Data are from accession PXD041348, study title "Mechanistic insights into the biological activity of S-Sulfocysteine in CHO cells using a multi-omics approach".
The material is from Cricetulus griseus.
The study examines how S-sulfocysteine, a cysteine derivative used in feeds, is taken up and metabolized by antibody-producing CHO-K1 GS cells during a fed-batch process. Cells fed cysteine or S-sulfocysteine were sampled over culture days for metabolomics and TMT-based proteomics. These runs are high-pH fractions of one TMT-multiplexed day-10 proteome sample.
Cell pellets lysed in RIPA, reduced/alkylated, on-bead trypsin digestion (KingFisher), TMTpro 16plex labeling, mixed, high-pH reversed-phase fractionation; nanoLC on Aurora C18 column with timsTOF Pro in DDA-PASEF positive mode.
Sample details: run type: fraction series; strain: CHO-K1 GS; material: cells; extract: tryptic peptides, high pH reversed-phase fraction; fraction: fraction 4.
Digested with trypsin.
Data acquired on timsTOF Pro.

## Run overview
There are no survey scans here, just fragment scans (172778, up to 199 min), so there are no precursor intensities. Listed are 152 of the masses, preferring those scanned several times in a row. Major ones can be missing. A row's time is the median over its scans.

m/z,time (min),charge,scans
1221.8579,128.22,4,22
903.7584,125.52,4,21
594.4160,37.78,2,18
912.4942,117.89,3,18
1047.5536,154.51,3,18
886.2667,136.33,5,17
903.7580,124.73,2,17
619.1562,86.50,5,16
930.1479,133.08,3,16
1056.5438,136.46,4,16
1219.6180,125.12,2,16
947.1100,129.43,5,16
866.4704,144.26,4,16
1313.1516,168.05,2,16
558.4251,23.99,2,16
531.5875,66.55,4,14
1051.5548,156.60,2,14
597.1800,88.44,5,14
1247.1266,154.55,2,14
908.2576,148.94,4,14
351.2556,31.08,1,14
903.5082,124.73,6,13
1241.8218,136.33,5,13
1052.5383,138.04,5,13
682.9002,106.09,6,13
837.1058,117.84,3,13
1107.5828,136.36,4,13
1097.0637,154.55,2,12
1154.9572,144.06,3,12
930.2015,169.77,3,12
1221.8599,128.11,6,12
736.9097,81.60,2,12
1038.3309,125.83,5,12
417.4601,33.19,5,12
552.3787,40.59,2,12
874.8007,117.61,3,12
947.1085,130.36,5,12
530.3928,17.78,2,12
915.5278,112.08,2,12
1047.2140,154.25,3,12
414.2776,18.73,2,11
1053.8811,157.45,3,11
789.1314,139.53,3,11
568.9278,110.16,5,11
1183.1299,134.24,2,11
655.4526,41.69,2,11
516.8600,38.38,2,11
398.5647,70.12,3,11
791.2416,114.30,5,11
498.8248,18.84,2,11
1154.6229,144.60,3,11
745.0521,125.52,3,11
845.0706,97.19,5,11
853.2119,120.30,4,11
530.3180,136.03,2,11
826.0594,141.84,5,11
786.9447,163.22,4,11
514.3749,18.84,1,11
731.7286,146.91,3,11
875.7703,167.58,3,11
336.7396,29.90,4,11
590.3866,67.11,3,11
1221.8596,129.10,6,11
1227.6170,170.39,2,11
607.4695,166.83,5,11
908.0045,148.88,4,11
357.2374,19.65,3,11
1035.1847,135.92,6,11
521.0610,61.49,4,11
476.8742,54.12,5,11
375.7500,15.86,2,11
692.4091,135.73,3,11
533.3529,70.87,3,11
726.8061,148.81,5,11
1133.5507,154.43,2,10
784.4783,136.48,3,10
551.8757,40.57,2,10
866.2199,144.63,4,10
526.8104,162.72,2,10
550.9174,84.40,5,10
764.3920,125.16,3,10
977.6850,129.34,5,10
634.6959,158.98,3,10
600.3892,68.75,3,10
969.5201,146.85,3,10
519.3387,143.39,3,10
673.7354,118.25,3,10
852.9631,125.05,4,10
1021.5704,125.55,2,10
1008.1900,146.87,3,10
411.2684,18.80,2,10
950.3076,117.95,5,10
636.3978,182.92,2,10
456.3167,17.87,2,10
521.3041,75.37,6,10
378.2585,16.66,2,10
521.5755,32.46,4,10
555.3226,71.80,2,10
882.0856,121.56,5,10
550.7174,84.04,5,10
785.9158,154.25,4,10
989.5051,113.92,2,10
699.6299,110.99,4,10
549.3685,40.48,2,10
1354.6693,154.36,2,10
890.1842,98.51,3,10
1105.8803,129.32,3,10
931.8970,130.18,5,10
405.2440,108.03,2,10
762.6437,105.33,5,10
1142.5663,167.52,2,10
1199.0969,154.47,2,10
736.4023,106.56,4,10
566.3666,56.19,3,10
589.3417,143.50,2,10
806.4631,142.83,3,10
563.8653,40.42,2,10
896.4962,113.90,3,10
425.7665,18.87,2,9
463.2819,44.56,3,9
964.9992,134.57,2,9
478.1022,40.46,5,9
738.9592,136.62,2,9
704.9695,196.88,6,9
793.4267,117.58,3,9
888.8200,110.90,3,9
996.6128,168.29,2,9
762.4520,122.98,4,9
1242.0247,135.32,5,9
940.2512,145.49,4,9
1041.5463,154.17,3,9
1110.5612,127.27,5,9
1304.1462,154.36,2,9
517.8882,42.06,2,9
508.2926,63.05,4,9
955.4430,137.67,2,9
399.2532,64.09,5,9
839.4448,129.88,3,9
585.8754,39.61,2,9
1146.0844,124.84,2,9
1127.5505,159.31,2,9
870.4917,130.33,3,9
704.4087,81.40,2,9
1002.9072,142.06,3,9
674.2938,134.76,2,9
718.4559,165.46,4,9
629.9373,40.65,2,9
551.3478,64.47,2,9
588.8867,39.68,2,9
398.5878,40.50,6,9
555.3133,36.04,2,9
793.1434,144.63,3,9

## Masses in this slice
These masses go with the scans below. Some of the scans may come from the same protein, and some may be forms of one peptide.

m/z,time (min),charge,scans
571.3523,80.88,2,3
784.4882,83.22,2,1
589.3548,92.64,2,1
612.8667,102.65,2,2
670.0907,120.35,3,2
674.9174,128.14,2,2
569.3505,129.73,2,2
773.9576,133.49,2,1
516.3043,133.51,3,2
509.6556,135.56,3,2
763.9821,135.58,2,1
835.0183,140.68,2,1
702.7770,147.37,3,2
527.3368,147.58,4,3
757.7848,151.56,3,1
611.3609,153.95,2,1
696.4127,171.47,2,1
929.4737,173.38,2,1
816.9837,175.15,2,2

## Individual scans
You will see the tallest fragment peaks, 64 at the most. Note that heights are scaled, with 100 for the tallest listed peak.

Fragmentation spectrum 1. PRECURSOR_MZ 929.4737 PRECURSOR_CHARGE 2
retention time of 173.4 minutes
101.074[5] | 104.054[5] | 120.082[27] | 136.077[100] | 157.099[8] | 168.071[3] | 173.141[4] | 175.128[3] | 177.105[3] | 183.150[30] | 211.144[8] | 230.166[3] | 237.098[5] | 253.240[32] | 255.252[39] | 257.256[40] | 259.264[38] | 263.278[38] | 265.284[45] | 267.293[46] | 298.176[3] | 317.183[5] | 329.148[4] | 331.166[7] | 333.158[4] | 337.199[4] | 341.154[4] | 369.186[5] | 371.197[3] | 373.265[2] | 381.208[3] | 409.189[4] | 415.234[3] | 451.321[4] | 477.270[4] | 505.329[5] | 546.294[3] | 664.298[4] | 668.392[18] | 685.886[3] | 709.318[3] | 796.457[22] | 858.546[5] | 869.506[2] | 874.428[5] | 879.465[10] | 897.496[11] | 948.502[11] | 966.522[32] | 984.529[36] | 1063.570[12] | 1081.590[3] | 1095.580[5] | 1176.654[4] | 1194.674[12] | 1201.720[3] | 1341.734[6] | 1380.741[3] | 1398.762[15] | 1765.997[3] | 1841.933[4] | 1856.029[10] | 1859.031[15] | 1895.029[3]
Likeliest peptide: (tmtpro)-SLYQTSPLFGMYF 99%
Explained peaks:
y2 329.148
y7 874.428
b2 505.329
b3 668.392
b4 796.457
b5 897.496
b6 984.529
b7 1081.590
b8 1194.674
b9 1341.734
b10 1398.762
b6-18 966.522
b7-18 1063.570
b8-18 1176.654
b10-18 1380.741
a5 869.506
internal-SPL 298.176
internal-PLFG 415.234
imm M 104.054
imm F 120.082
imm Y 136.077

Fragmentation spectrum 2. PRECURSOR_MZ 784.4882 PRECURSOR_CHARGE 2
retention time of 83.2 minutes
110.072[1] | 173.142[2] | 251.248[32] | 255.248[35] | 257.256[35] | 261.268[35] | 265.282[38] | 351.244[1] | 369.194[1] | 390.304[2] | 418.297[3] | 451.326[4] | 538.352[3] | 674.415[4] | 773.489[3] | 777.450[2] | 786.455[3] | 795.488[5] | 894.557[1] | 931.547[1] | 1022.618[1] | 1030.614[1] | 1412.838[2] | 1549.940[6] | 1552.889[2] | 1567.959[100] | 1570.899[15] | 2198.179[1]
Likeliest peptide: (tmtpro)-LQQVGTVSK(tmtpro) 90%
Explained peaks:
y1 451.326
y2 538.352
y5 795.488
y6 894.557
y7 1022.618
b1 418.297
b3 674.415
b4 773.489
b6 931.547
b7 1030.614
a1 390.304
prec 1567.959

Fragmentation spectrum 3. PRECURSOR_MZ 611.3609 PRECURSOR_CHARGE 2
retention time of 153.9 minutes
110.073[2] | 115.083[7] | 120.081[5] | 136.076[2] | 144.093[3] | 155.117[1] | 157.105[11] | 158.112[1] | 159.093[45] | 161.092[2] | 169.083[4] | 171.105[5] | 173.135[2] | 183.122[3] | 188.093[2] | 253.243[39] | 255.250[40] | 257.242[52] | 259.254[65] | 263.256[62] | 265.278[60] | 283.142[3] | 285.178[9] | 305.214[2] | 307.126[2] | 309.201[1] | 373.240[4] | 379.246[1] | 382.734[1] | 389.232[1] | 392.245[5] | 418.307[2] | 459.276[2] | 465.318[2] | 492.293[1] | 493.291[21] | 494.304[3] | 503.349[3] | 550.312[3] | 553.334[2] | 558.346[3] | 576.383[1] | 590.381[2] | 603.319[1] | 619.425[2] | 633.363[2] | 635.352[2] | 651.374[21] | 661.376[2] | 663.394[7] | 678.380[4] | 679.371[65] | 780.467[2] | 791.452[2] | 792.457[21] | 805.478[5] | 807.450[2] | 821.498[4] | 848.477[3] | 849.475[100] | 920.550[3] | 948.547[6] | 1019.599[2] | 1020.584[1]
Likeliest peptide: (tmtpro)-STWLGVAAL 98%
Explained peaks:
y4 373.240
b1 392.245
b2 493.291
b3 679.371
b4 792.457
b5 849.475
b6 948.547
b7 1019.599
a3 651.374
a6 920.550
imm W 159.093
cleaved tag 305.214

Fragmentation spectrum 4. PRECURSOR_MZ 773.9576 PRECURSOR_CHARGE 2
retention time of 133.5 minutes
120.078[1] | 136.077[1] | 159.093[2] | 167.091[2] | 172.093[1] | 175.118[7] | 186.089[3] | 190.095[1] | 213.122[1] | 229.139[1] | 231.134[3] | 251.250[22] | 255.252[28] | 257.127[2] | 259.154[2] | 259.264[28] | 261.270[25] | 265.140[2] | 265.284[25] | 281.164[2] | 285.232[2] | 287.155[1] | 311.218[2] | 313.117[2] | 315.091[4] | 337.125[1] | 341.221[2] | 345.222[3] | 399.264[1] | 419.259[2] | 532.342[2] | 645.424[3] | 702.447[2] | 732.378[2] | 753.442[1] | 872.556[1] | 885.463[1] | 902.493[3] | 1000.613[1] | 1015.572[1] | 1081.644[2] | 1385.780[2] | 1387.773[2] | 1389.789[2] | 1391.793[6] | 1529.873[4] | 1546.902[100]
Likeliest peptide: (tmtpro)-NLLGLGQQMLR 90%
Explained peaks:
y1 175.118
y6 732.378
y8 902.493
y9 1015.572
b1 419.259
b2 532.342
b3 645.424
b4 702.447
b6 872.556
b7 1000.613
y8-17 885.463
prec 1546.902

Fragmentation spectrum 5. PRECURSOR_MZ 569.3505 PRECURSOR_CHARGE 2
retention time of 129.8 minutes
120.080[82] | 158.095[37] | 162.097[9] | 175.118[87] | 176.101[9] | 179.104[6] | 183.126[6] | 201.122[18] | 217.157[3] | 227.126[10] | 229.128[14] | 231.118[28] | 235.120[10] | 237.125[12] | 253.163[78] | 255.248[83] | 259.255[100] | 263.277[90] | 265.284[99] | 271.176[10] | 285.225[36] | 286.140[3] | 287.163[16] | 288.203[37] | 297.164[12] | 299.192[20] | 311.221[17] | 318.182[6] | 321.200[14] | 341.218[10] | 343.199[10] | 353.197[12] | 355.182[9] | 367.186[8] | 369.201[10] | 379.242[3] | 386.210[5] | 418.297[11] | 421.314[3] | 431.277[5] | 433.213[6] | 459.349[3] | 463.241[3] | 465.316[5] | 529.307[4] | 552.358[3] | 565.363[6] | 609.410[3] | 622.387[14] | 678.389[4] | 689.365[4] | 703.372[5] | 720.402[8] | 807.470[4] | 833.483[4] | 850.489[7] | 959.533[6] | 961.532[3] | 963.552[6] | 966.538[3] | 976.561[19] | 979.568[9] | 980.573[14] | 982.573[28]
Likeliest peptide: (tmtpro)-LFGLDIR 90%
Explained peaks:
y1 175.118
y2 288.203
y6 720.402
b1 418.297
b2 565.363
b3 622.387
b5 850.489
y1-17 158.095
y2-17 271.176
y6-17 703.372
internal-GLD 286.140
internal-FGL 318.182
imm F 120.080

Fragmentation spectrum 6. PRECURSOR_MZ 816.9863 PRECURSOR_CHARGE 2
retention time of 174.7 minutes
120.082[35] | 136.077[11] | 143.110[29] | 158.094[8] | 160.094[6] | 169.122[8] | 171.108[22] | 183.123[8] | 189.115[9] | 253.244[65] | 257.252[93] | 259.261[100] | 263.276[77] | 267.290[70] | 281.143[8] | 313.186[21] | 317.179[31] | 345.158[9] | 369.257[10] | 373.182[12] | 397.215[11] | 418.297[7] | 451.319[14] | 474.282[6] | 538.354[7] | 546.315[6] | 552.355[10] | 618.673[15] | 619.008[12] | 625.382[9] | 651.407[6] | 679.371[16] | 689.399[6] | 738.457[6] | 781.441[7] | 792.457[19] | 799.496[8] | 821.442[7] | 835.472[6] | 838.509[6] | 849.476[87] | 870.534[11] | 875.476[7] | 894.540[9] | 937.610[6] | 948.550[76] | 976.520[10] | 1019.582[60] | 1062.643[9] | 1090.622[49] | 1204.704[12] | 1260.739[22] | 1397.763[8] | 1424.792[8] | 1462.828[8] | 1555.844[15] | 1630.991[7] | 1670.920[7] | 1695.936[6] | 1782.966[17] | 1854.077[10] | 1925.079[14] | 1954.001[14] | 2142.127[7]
Against scan 3, this peptide measures about 411.25 Da heavier. Shared peaks include that scan's b3, b4, b5, b6 and b7.
Likeliest peptide: (tmtpro)-STWLGVAALGLAAV 99%
Explained peaks:
b3 679.371
b4 792.457
b5 849.476
b6 948.550
b7 1019.582
b8 1090.622
b10 1260.739
internal-AALG 313.186

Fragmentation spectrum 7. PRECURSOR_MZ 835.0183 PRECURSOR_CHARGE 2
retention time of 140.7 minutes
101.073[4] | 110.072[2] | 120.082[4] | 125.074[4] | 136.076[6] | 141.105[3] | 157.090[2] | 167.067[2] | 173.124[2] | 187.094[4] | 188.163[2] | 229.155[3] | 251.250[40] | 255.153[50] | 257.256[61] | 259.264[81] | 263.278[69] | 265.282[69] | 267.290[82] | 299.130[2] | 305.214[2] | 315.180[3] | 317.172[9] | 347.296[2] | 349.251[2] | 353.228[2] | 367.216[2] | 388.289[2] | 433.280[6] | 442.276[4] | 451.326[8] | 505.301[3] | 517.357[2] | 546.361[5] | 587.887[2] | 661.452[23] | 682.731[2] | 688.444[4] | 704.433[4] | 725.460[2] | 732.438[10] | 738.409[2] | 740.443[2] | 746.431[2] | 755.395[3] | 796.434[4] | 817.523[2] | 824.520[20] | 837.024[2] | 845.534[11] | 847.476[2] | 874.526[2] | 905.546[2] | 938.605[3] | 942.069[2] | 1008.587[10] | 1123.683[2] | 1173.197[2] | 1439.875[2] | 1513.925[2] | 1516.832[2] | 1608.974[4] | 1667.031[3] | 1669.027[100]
Likeliest peptide: (tmtpro)-QLWIYPIK(tmtpro) 60%
Explained peaks:
y1 451.326
y3 661.452
y4 824.520
y6 1123.683
b1 433.280
b2 546.361
b3 732.438
b4 845.534
b5 1008.587
a3 704.433
a4 817.523
imm Y 136.076
cleaved tag 305.214

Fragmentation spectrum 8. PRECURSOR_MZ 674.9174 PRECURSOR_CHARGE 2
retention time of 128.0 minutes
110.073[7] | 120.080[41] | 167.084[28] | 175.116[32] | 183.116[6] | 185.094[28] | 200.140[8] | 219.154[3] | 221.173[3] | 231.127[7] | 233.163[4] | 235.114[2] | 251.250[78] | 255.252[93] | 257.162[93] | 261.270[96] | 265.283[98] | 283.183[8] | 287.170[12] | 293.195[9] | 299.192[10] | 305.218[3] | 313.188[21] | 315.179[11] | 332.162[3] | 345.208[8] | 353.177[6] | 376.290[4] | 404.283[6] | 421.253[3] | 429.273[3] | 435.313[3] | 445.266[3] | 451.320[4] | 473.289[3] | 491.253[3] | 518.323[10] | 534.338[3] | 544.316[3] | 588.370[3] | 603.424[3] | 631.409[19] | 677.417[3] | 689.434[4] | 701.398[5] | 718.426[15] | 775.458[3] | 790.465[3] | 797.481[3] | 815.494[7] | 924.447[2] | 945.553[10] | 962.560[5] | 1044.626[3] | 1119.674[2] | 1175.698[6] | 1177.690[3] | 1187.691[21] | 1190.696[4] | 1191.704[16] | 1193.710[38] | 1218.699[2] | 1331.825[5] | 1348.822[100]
Likeliest peptide: (tmtpro)-VNIPSFIVR 98%
Explained peaks:
y1 175.116
y4 534.338
y6 718.426
y8 945.553
b1 404.283
b2 518.323
b3 631.409
b5 815.494
b6 962.560
y2-17 257.162
y6-17 701.398
b5-18 797.481
a1 376.290
prec 1348.822
internal-PSF 332.162
internal-PSFIV 544.316
imm F 120.080

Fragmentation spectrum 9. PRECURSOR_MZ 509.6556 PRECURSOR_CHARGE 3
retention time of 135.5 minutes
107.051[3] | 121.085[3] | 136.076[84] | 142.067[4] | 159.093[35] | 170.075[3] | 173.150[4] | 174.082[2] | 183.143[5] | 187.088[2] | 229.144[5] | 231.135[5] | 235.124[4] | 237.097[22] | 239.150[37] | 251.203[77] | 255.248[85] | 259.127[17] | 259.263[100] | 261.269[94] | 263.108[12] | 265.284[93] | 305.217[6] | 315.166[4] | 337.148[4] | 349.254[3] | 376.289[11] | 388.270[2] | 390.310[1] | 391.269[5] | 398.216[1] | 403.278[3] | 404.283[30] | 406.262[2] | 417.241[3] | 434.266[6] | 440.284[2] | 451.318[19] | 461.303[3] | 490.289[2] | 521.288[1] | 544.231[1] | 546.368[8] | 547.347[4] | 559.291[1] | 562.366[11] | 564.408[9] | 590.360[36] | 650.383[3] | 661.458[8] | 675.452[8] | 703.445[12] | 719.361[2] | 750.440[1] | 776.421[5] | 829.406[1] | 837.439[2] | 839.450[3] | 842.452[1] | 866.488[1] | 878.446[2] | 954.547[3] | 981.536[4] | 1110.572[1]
Likeliest peptide: (tmtpro)-VWIYPIK(tmtpro) 98%
Explained peaks:
y1 451.318
y2 564.408
y3 661.458
b1 404.283
b2 590.360
b3 703.445
a1 376.289
a2 562.366
a3 675.452
imm Y 136.076
imm W 159.093
cleaved tag 305.217

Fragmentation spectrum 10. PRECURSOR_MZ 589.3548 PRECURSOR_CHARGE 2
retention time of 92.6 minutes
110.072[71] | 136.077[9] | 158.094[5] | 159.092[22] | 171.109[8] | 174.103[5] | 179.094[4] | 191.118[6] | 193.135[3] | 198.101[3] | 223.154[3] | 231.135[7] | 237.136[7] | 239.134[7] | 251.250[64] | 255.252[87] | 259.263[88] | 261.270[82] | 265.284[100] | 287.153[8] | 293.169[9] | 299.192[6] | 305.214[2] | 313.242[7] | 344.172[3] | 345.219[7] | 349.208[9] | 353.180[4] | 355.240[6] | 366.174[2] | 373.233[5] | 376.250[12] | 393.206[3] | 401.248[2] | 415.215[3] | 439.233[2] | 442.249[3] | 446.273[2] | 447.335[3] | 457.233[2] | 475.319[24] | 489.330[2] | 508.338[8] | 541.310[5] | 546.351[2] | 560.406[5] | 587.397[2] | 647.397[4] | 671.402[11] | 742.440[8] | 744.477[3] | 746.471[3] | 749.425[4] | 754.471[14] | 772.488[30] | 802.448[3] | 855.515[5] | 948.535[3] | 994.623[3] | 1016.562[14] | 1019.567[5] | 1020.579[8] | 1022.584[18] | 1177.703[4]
Likeliest peptide: (tmtpro)-ALGTVAWR 60%
Explained peaks:
y7 802.448
b1 376.250
b2 489.330
b3 546.351
b4 647.397
b5 746.471
y2-17 344.172
imm W 159.092

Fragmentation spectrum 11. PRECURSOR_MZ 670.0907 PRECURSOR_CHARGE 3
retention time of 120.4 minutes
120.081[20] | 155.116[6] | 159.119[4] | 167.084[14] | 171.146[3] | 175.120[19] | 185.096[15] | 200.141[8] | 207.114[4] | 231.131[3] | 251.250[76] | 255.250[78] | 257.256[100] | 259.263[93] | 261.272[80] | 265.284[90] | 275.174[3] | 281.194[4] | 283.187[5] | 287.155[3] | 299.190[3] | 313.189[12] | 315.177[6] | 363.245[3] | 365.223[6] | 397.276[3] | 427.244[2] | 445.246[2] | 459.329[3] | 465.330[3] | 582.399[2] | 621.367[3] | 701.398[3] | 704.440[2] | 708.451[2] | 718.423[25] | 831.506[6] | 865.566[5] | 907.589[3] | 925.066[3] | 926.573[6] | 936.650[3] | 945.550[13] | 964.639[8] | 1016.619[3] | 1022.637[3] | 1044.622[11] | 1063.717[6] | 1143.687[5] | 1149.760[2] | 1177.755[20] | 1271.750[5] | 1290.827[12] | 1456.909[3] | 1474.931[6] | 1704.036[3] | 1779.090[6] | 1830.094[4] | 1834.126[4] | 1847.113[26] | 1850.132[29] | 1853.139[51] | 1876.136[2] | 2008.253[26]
Compared with scan 8, the neutral mass is about 659.43 Da heavier. Recurring here: that scan's y1, y6 and y8. Moved by the same mass: scan 8's b1 to 1063.717 (b4 here), b2 to 1177.755 (b5 here), b3 to 1290.827 (b6 here), b5 to 1474.931 (b8 here).
Likeliest peptide: (tmtpro)-K(tmtpro)QVVNIPSFIVR 99%
Explained peaks:
y1 175.120
y5 621.367
y6 718.423
y7 831.506
y8 945.550
y9 1044.622
y10 1143.687
y11 1271.750
b2 865.566
b3 964.639
b4 1063.717
b5 1177.755
b6 1290.827
b8 1474.931
b11 1834.126
y6-17 701.398
b8-18 1456.909
a3 936.650
a5 1149.760
prec 2008.253
imm F 120.081

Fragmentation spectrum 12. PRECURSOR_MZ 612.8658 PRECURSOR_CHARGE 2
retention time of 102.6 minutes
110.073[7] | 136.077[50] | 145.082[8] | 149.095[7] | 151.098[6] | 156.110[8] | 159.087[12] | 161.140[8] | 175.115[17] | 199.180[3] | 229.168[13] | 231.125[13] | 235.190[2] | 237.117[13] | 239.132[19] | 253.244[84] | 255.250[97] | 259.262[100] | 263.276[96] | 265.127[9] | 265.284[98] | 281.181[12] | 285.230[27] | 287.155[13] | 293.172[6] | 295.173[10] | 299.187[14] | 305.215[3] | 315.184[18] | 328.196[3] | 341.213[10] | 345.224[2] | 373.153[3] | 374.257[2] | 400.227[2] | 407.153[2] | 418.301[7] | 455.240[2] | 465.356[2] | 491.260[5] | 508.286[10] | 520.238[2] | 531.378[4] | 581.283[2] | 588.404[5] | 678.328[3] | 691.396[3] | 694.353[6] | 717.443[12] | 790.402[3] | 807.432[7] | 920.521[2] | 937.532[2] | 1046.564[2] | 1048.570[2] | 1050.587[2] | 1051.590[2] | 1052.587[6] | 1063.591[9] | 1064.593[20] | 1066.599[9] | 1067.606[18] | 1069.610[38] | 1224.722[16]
Likeliest peptide: (tmtpro)-LIGEYGLR 90%
Explained peaks:
y3 345.224
y4 508.286
y6 694.353
y7 807.432
b1 418.301
b2 531.378
b3 588.404
b4 717.443
b6 937.532
y3-17 328.196
y4-17 491.260
y7-17 790.402
prec 1224.722
imm Y 136.077
cleaved tag 305.215

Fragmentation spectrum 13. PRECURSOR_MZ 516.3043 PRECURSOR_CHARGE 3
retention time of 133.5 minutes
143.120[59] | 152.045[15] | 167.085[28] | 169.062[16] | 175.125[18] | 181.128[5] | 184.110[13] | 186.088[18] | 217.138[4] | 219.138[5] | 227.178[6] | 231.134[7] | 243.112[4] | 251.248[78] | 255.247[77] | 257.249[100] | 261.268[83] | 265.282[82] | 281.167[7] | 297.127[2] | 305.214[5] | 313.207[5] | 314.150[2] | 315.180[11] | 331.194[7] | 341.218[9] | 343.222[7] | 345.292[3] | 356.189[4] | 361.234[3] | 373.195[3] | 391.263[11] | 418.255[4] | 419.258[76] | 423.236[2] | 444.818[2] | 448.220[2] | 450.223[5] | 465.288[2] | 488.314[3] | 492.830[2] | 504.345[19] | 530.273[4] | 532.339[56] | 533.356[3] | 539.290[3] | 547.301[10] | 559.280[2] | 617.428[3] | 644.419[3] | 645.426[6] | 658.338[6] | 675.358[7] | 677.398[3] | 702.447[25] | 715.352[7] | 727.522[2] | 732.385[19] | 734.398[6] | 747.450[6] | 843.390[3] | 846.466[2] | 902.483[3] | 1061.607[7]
The same neutral mass as scan 4, in a different charge state and at about the same time. The peaks in common include scan 4's b1, b2, b3, b4, y6 and y8.
Likeliest peptide: (tmtpro)-NLLGLGQQMLR 99%
Explained peaks:
y4 547.301
y5 675.358
y6 732.385
y7^2+ 423.236
y8 902.483
b1 419.258
b2 532.339
b3 645.426
b4 702.447
y4-17 530.273
y5-17 658.338
y6-17 715.352
a1 391.263
a2 504.345
a3 617.428
internal-LGLG 341.218
cleaved tag 305.214

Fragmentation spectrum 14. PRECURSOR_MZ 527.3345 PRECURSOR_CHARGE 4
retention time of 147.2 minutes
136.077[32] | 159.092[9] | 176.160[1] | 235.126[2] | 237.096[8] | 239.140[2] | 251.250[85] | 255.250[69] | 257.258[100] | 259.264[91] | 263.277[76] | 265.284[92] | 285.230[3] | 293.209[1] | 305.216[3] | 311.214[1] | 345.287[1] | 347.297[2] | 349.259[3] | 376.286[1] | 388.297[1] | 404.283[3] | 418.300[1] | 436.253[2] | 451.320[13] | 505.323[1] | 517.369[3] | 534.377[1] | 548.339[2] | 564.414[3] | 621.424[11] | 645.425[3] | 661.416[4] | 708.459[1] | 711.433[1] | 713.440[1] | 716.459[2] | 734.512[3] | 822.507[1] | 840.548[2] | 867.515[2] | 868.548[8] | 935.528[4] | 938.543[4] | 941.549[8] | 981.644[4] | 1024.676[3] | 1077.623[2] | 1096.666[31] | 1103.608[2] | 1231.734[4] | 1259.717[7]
Likeliest peptide: (tmtpro)-MK(tmtpro)LDYILGLK(tmtpro) 99%
Explained peaks:
y1 451.320
y2 564.414
y3 621.424
y3^2+ 311.214
y4 734.512
b1 436.253
b2 868.548
b3 981.644
b4 1096.666
b5 1259.717
a2 840.548
a5 1231.734
imm Y 136.077
cleaved tag 305.216

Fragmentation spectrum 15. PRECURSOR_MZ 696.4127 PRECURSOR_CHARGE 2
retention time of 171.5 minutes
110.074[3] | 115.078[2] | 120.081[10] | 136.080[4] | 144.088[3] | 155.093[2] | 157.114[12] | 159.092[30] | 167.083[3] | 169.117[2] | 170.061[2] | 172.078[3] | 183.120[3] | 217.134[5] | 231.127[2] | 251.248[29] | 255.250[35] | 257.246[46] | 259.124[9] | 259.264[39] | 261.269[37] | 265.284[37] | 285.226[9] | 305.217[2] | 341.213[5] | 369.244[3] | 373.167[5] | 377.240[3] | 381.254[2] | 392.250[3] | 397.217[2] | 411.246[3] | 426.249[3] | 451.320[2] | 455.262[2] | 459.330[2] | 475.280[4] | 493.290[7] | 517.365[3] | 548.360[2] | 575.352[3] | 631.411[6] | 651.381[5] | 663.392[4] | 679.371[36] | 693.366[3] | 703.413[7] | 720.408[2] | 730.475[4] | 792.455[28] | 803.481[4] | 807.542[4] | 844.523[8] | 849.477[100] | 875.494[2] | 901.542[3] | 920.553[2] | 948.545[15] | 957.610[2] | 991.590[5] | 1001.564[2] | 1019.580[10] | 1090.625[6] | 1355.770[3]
Relative to scan 3, this peptide measures about 170.10 Da heavier. The peaks in common include that scan's b2, b3, b4, b5, b6 and b7.
Likeliest peptide: (tmtpro)-STWLGVAALGL 99%
Explained peaks:
b2 493.290
b3 679.371
b4 792.455
b5 849.477
b6 948.545
b7 1019.580
b8 1090.625
b2-18 475.280
b7-18 1001.564
a3 651.381
a6 920.553
a7 991.590
imm W 159.092

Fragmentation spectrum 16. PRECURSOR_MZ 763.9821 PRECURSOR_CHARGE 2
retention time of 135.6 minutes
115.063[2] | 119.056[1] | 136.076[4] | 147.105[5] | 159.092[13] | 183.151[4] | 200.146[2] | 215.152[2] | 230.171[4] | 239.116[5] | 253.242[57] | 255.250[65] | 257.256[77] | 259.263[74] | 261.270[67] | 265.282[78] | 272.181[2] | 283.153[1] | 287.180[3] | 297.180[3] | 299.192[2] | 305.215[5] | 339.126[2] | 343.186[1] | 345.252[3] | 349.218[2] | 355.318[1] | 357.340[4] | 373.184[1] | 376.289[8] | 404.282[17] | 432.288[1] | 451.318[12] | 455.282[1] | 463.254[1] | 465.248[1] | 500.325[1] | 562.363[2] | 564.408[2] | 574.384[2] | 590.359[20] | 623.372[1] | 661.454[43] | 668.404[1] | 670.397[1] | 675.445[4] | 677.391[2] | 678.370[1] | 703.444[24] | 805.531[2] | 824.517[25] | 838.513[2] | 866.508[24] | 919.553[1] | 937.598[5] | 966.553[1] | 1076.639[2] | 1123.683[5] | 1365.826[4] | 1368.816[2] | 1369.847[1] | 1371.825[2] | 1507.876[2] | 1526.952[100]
Same neutral mass as scan 9, in a different charge state and at about the same time. Recurring here: scan 9's b1, b2, b3, y1, y2 and y3.
Likeliest peptide: (tmtpro)-VWIYPIK(tmtpro) 99%
Explained peaks:
y1 451.318
y2 564.408
y3 661.454
y4 824.517
y5 937.598
y6 1123.683
b1 404.282
b2 590.359
b3 703.444
b4 866.508
b6 1076.639
a1 376.289
a2 562.363
a3 675.445
a4 838.513
prec 1526.952
imm Y 136.076
imm W 159.092
cleaved tag 305.215

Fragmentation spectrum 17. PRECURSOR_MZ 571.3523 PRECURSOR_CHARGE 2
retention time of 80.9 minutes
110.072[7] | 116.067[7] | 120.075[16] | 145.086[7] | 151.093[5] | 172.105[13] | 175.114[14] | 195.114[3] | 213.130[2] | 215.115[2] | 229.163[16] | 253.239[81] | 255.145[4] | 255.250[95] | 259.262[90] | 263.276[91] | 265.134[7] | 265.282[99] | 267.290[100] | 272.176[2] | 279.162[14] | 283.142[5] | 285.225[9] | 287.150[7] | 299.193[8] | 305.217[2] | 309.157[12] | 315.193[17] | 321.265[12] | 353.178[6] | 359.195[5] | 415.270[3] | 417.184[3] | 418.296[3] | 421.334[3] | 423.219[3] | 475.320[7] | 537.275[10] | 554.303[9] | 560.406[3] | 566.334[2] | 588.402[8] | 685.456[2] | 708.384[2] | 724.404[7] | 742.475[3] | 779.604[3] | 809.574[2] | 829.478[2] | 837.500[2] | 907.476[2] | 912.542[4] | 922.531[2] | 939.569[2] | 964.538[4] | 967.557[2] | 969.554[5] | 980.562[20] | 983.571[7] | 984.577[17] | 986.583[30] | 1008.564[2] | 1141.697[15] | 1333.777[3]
Likeliest peptide: (tmtpro)-LGLPGQPR 90%
Explained peaks:
y2 272.176
y5 554.303
y7 724.404
b1 418.296
b2 475.320
b3 588.402
b4 685.456
b5 742.475
y2-17 255.145
y5-17 537.275
a3 560.406
prec 1141.697

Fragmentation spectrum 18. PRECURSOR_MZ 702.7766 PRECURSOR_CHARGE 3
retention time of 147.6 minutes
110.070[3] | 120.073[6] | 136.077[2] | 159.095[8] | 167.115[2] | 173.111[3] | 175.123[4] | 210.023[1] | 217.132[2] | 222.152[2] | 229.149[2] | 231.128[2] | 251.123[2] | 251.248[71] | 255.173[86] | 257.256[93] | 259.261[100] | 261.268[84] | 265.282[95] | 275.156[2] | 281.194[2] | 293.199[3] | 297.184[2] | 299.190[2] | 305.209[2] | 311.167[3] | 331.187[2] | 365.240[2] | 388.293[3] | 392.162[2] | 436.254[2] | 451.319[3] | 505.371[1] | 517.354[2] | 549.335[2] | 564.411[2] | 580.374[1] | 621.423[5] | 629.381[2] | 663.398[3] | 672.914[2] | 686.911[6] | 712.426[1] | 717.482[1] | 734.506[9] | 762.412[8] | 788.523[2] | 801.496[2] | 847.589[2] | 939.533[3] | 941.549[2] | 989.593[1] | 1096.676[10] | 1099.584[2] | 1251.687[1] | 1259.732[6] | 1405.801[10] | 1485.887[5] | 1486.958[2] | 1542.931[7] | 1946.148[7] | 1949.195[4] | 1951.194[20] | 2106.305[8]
Same neutral mass as scan 14, at another charge and at about the same time. Shared peaks include scan 14's b1, b4, b5, y1, y2, y3 and y4.
Likeliest peptide: (tmtpro)-MK(tmtpro)LDYILGLK(tmtpro) 90%
Explained peaks:
y1 451.319
y2 564.411
y3 621.423
y4 734.506
y5 847.589
b1 436.254
b4 1096.676
b5 1259.732
b6^2+ 686.911
b7 1485.887
b8 1542.931
y4-17 717.482
prec 2106.305
imm Y 136.077

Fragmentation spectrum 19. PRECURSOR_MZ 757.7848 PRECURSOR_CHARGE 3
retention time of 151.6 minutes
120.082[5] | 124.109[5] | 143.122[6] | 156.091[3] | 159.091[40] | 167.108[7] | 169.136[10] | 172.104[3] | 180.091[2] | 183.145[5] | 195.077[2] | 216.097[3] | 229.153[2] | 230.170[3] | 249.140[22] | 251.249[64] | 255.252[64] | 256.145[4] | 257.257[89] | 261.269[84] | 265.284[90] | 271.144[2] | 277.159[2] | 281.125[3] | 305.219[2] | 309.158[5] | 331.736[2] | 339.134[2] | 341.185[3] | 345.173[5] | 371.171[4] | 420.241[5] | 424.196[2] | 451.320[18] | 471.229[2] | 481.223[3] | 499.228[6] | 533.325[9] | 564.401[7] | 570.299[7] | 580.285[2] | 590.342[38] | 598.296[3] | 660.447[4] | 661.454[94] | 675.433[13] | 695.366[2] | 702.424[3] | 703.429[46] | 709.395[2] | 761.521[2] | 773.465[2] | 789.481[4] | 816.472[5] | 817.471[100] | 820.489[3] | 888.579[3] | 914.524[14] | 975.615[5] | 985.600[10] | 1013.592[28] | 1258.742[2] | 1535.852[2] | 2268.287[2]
Likeliest peptide: (tmtpro)-DLGINPVPWSAGVPIK(tmtpro) 99%
Explained peaks:
y1 451.320
y2 564.401
y3 661.454
y6 888.579
y7 975.615
y9 1258.742
b1 420.241
b2 533.325
b3 590.342
b4 703.429
b5 817.471
b6 914.524
b7 1013.592
a4 675.433
a5 789.481
a7 985.600
internal-SAG 216.097
internal-PWS 371.171
internal-PWSAG 499.228
internal-PWSAGV 598.296
imm W 159.091

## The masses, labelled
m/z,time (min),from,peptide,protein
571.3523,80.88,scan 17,(tmtpro)-LGLPGQPR,Mtarc2
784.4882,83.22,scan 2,(tmtpro)-LQQVGTVSK(tmtpro),Mtarc2
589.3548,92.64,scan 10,(tmtpro)-ALGTVAWR (uncertain),"Mtarc2, if the peptide is right"
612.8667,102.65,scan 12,(tmtpro)-LIGEYGLR,Rps9
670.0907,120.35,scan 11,(tmtpro)-K(tmtpro)QVVNIPSFIVR,Rps9
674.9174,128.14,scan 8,(tmtpro)-VNIPSFIVR,Rps9
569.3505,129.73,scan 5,(tmtpro)-LFGLDIR,Mtarc2
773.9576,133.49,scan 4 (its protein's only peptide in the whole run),(tmtpro)-NLLGLGQQMLR,Slc7a1 (rests on one peptide)
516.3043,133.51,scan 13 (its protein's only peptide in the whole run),(tmtpro)-NLLGLGQQMLR,Slc7a1 (rests on one peptide)
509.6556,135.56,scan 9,(tmtpro)-VWIYPIK(tmtpro),Mtarc2
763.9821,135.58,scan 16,(tmtpro)-VWIYPIK(tmtpro),Mtarc2
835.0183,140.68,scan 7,(tmtpro)-QLWIYPIK(tmtpro) (uncertain),"a variant or close relative of Mtarc2, if the peptide is right"
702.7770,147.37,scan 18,(tmtpro)-MK(tmtpro)LDYILGLK(tmtpro),Rps9
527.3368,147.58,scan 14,(tmtpro)-MK(tmtpro)LDYILGLK(tmtpro),Rps9
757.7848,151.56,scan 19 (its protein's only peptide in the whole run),(tmtpro)-DLGINPVPWSAGVPIK(tmtpro),Tfb2m (rests on one peptide)
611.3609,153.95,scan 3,(tmtpro)-STWLGVAAL,Mtarc2
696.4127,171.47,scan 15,(tmtpro)-STWLGVAALGL,Mtarc2
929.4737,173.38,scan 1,(tmtpro)-SLYQTSPLFGMYF,Mtarc2
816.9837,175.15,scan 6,(tmtpro)-STWLGVAALGLAAV,Mtarc2

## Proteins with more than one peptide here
- Scans 1, 2, 3, 5, 6, 9, 15, 16 and 17: 8 peptides of Mitochondrial amidoxime reducing component 2 (Mtarc2, A0A3L7HI52). These scans cover residues 12-33, 51-66, 150-156 and 307-319 of its 338 residues. Scans 7 and 10 may belong here too.
- Scans 8, 11, 12, 14 and 18: 4 peptides of Small ribosomal subunit protein uS4 (Rps9, A0A3L7H764). These scans cover residues 31-38, 92-101 and 139-150 of its 194 residues.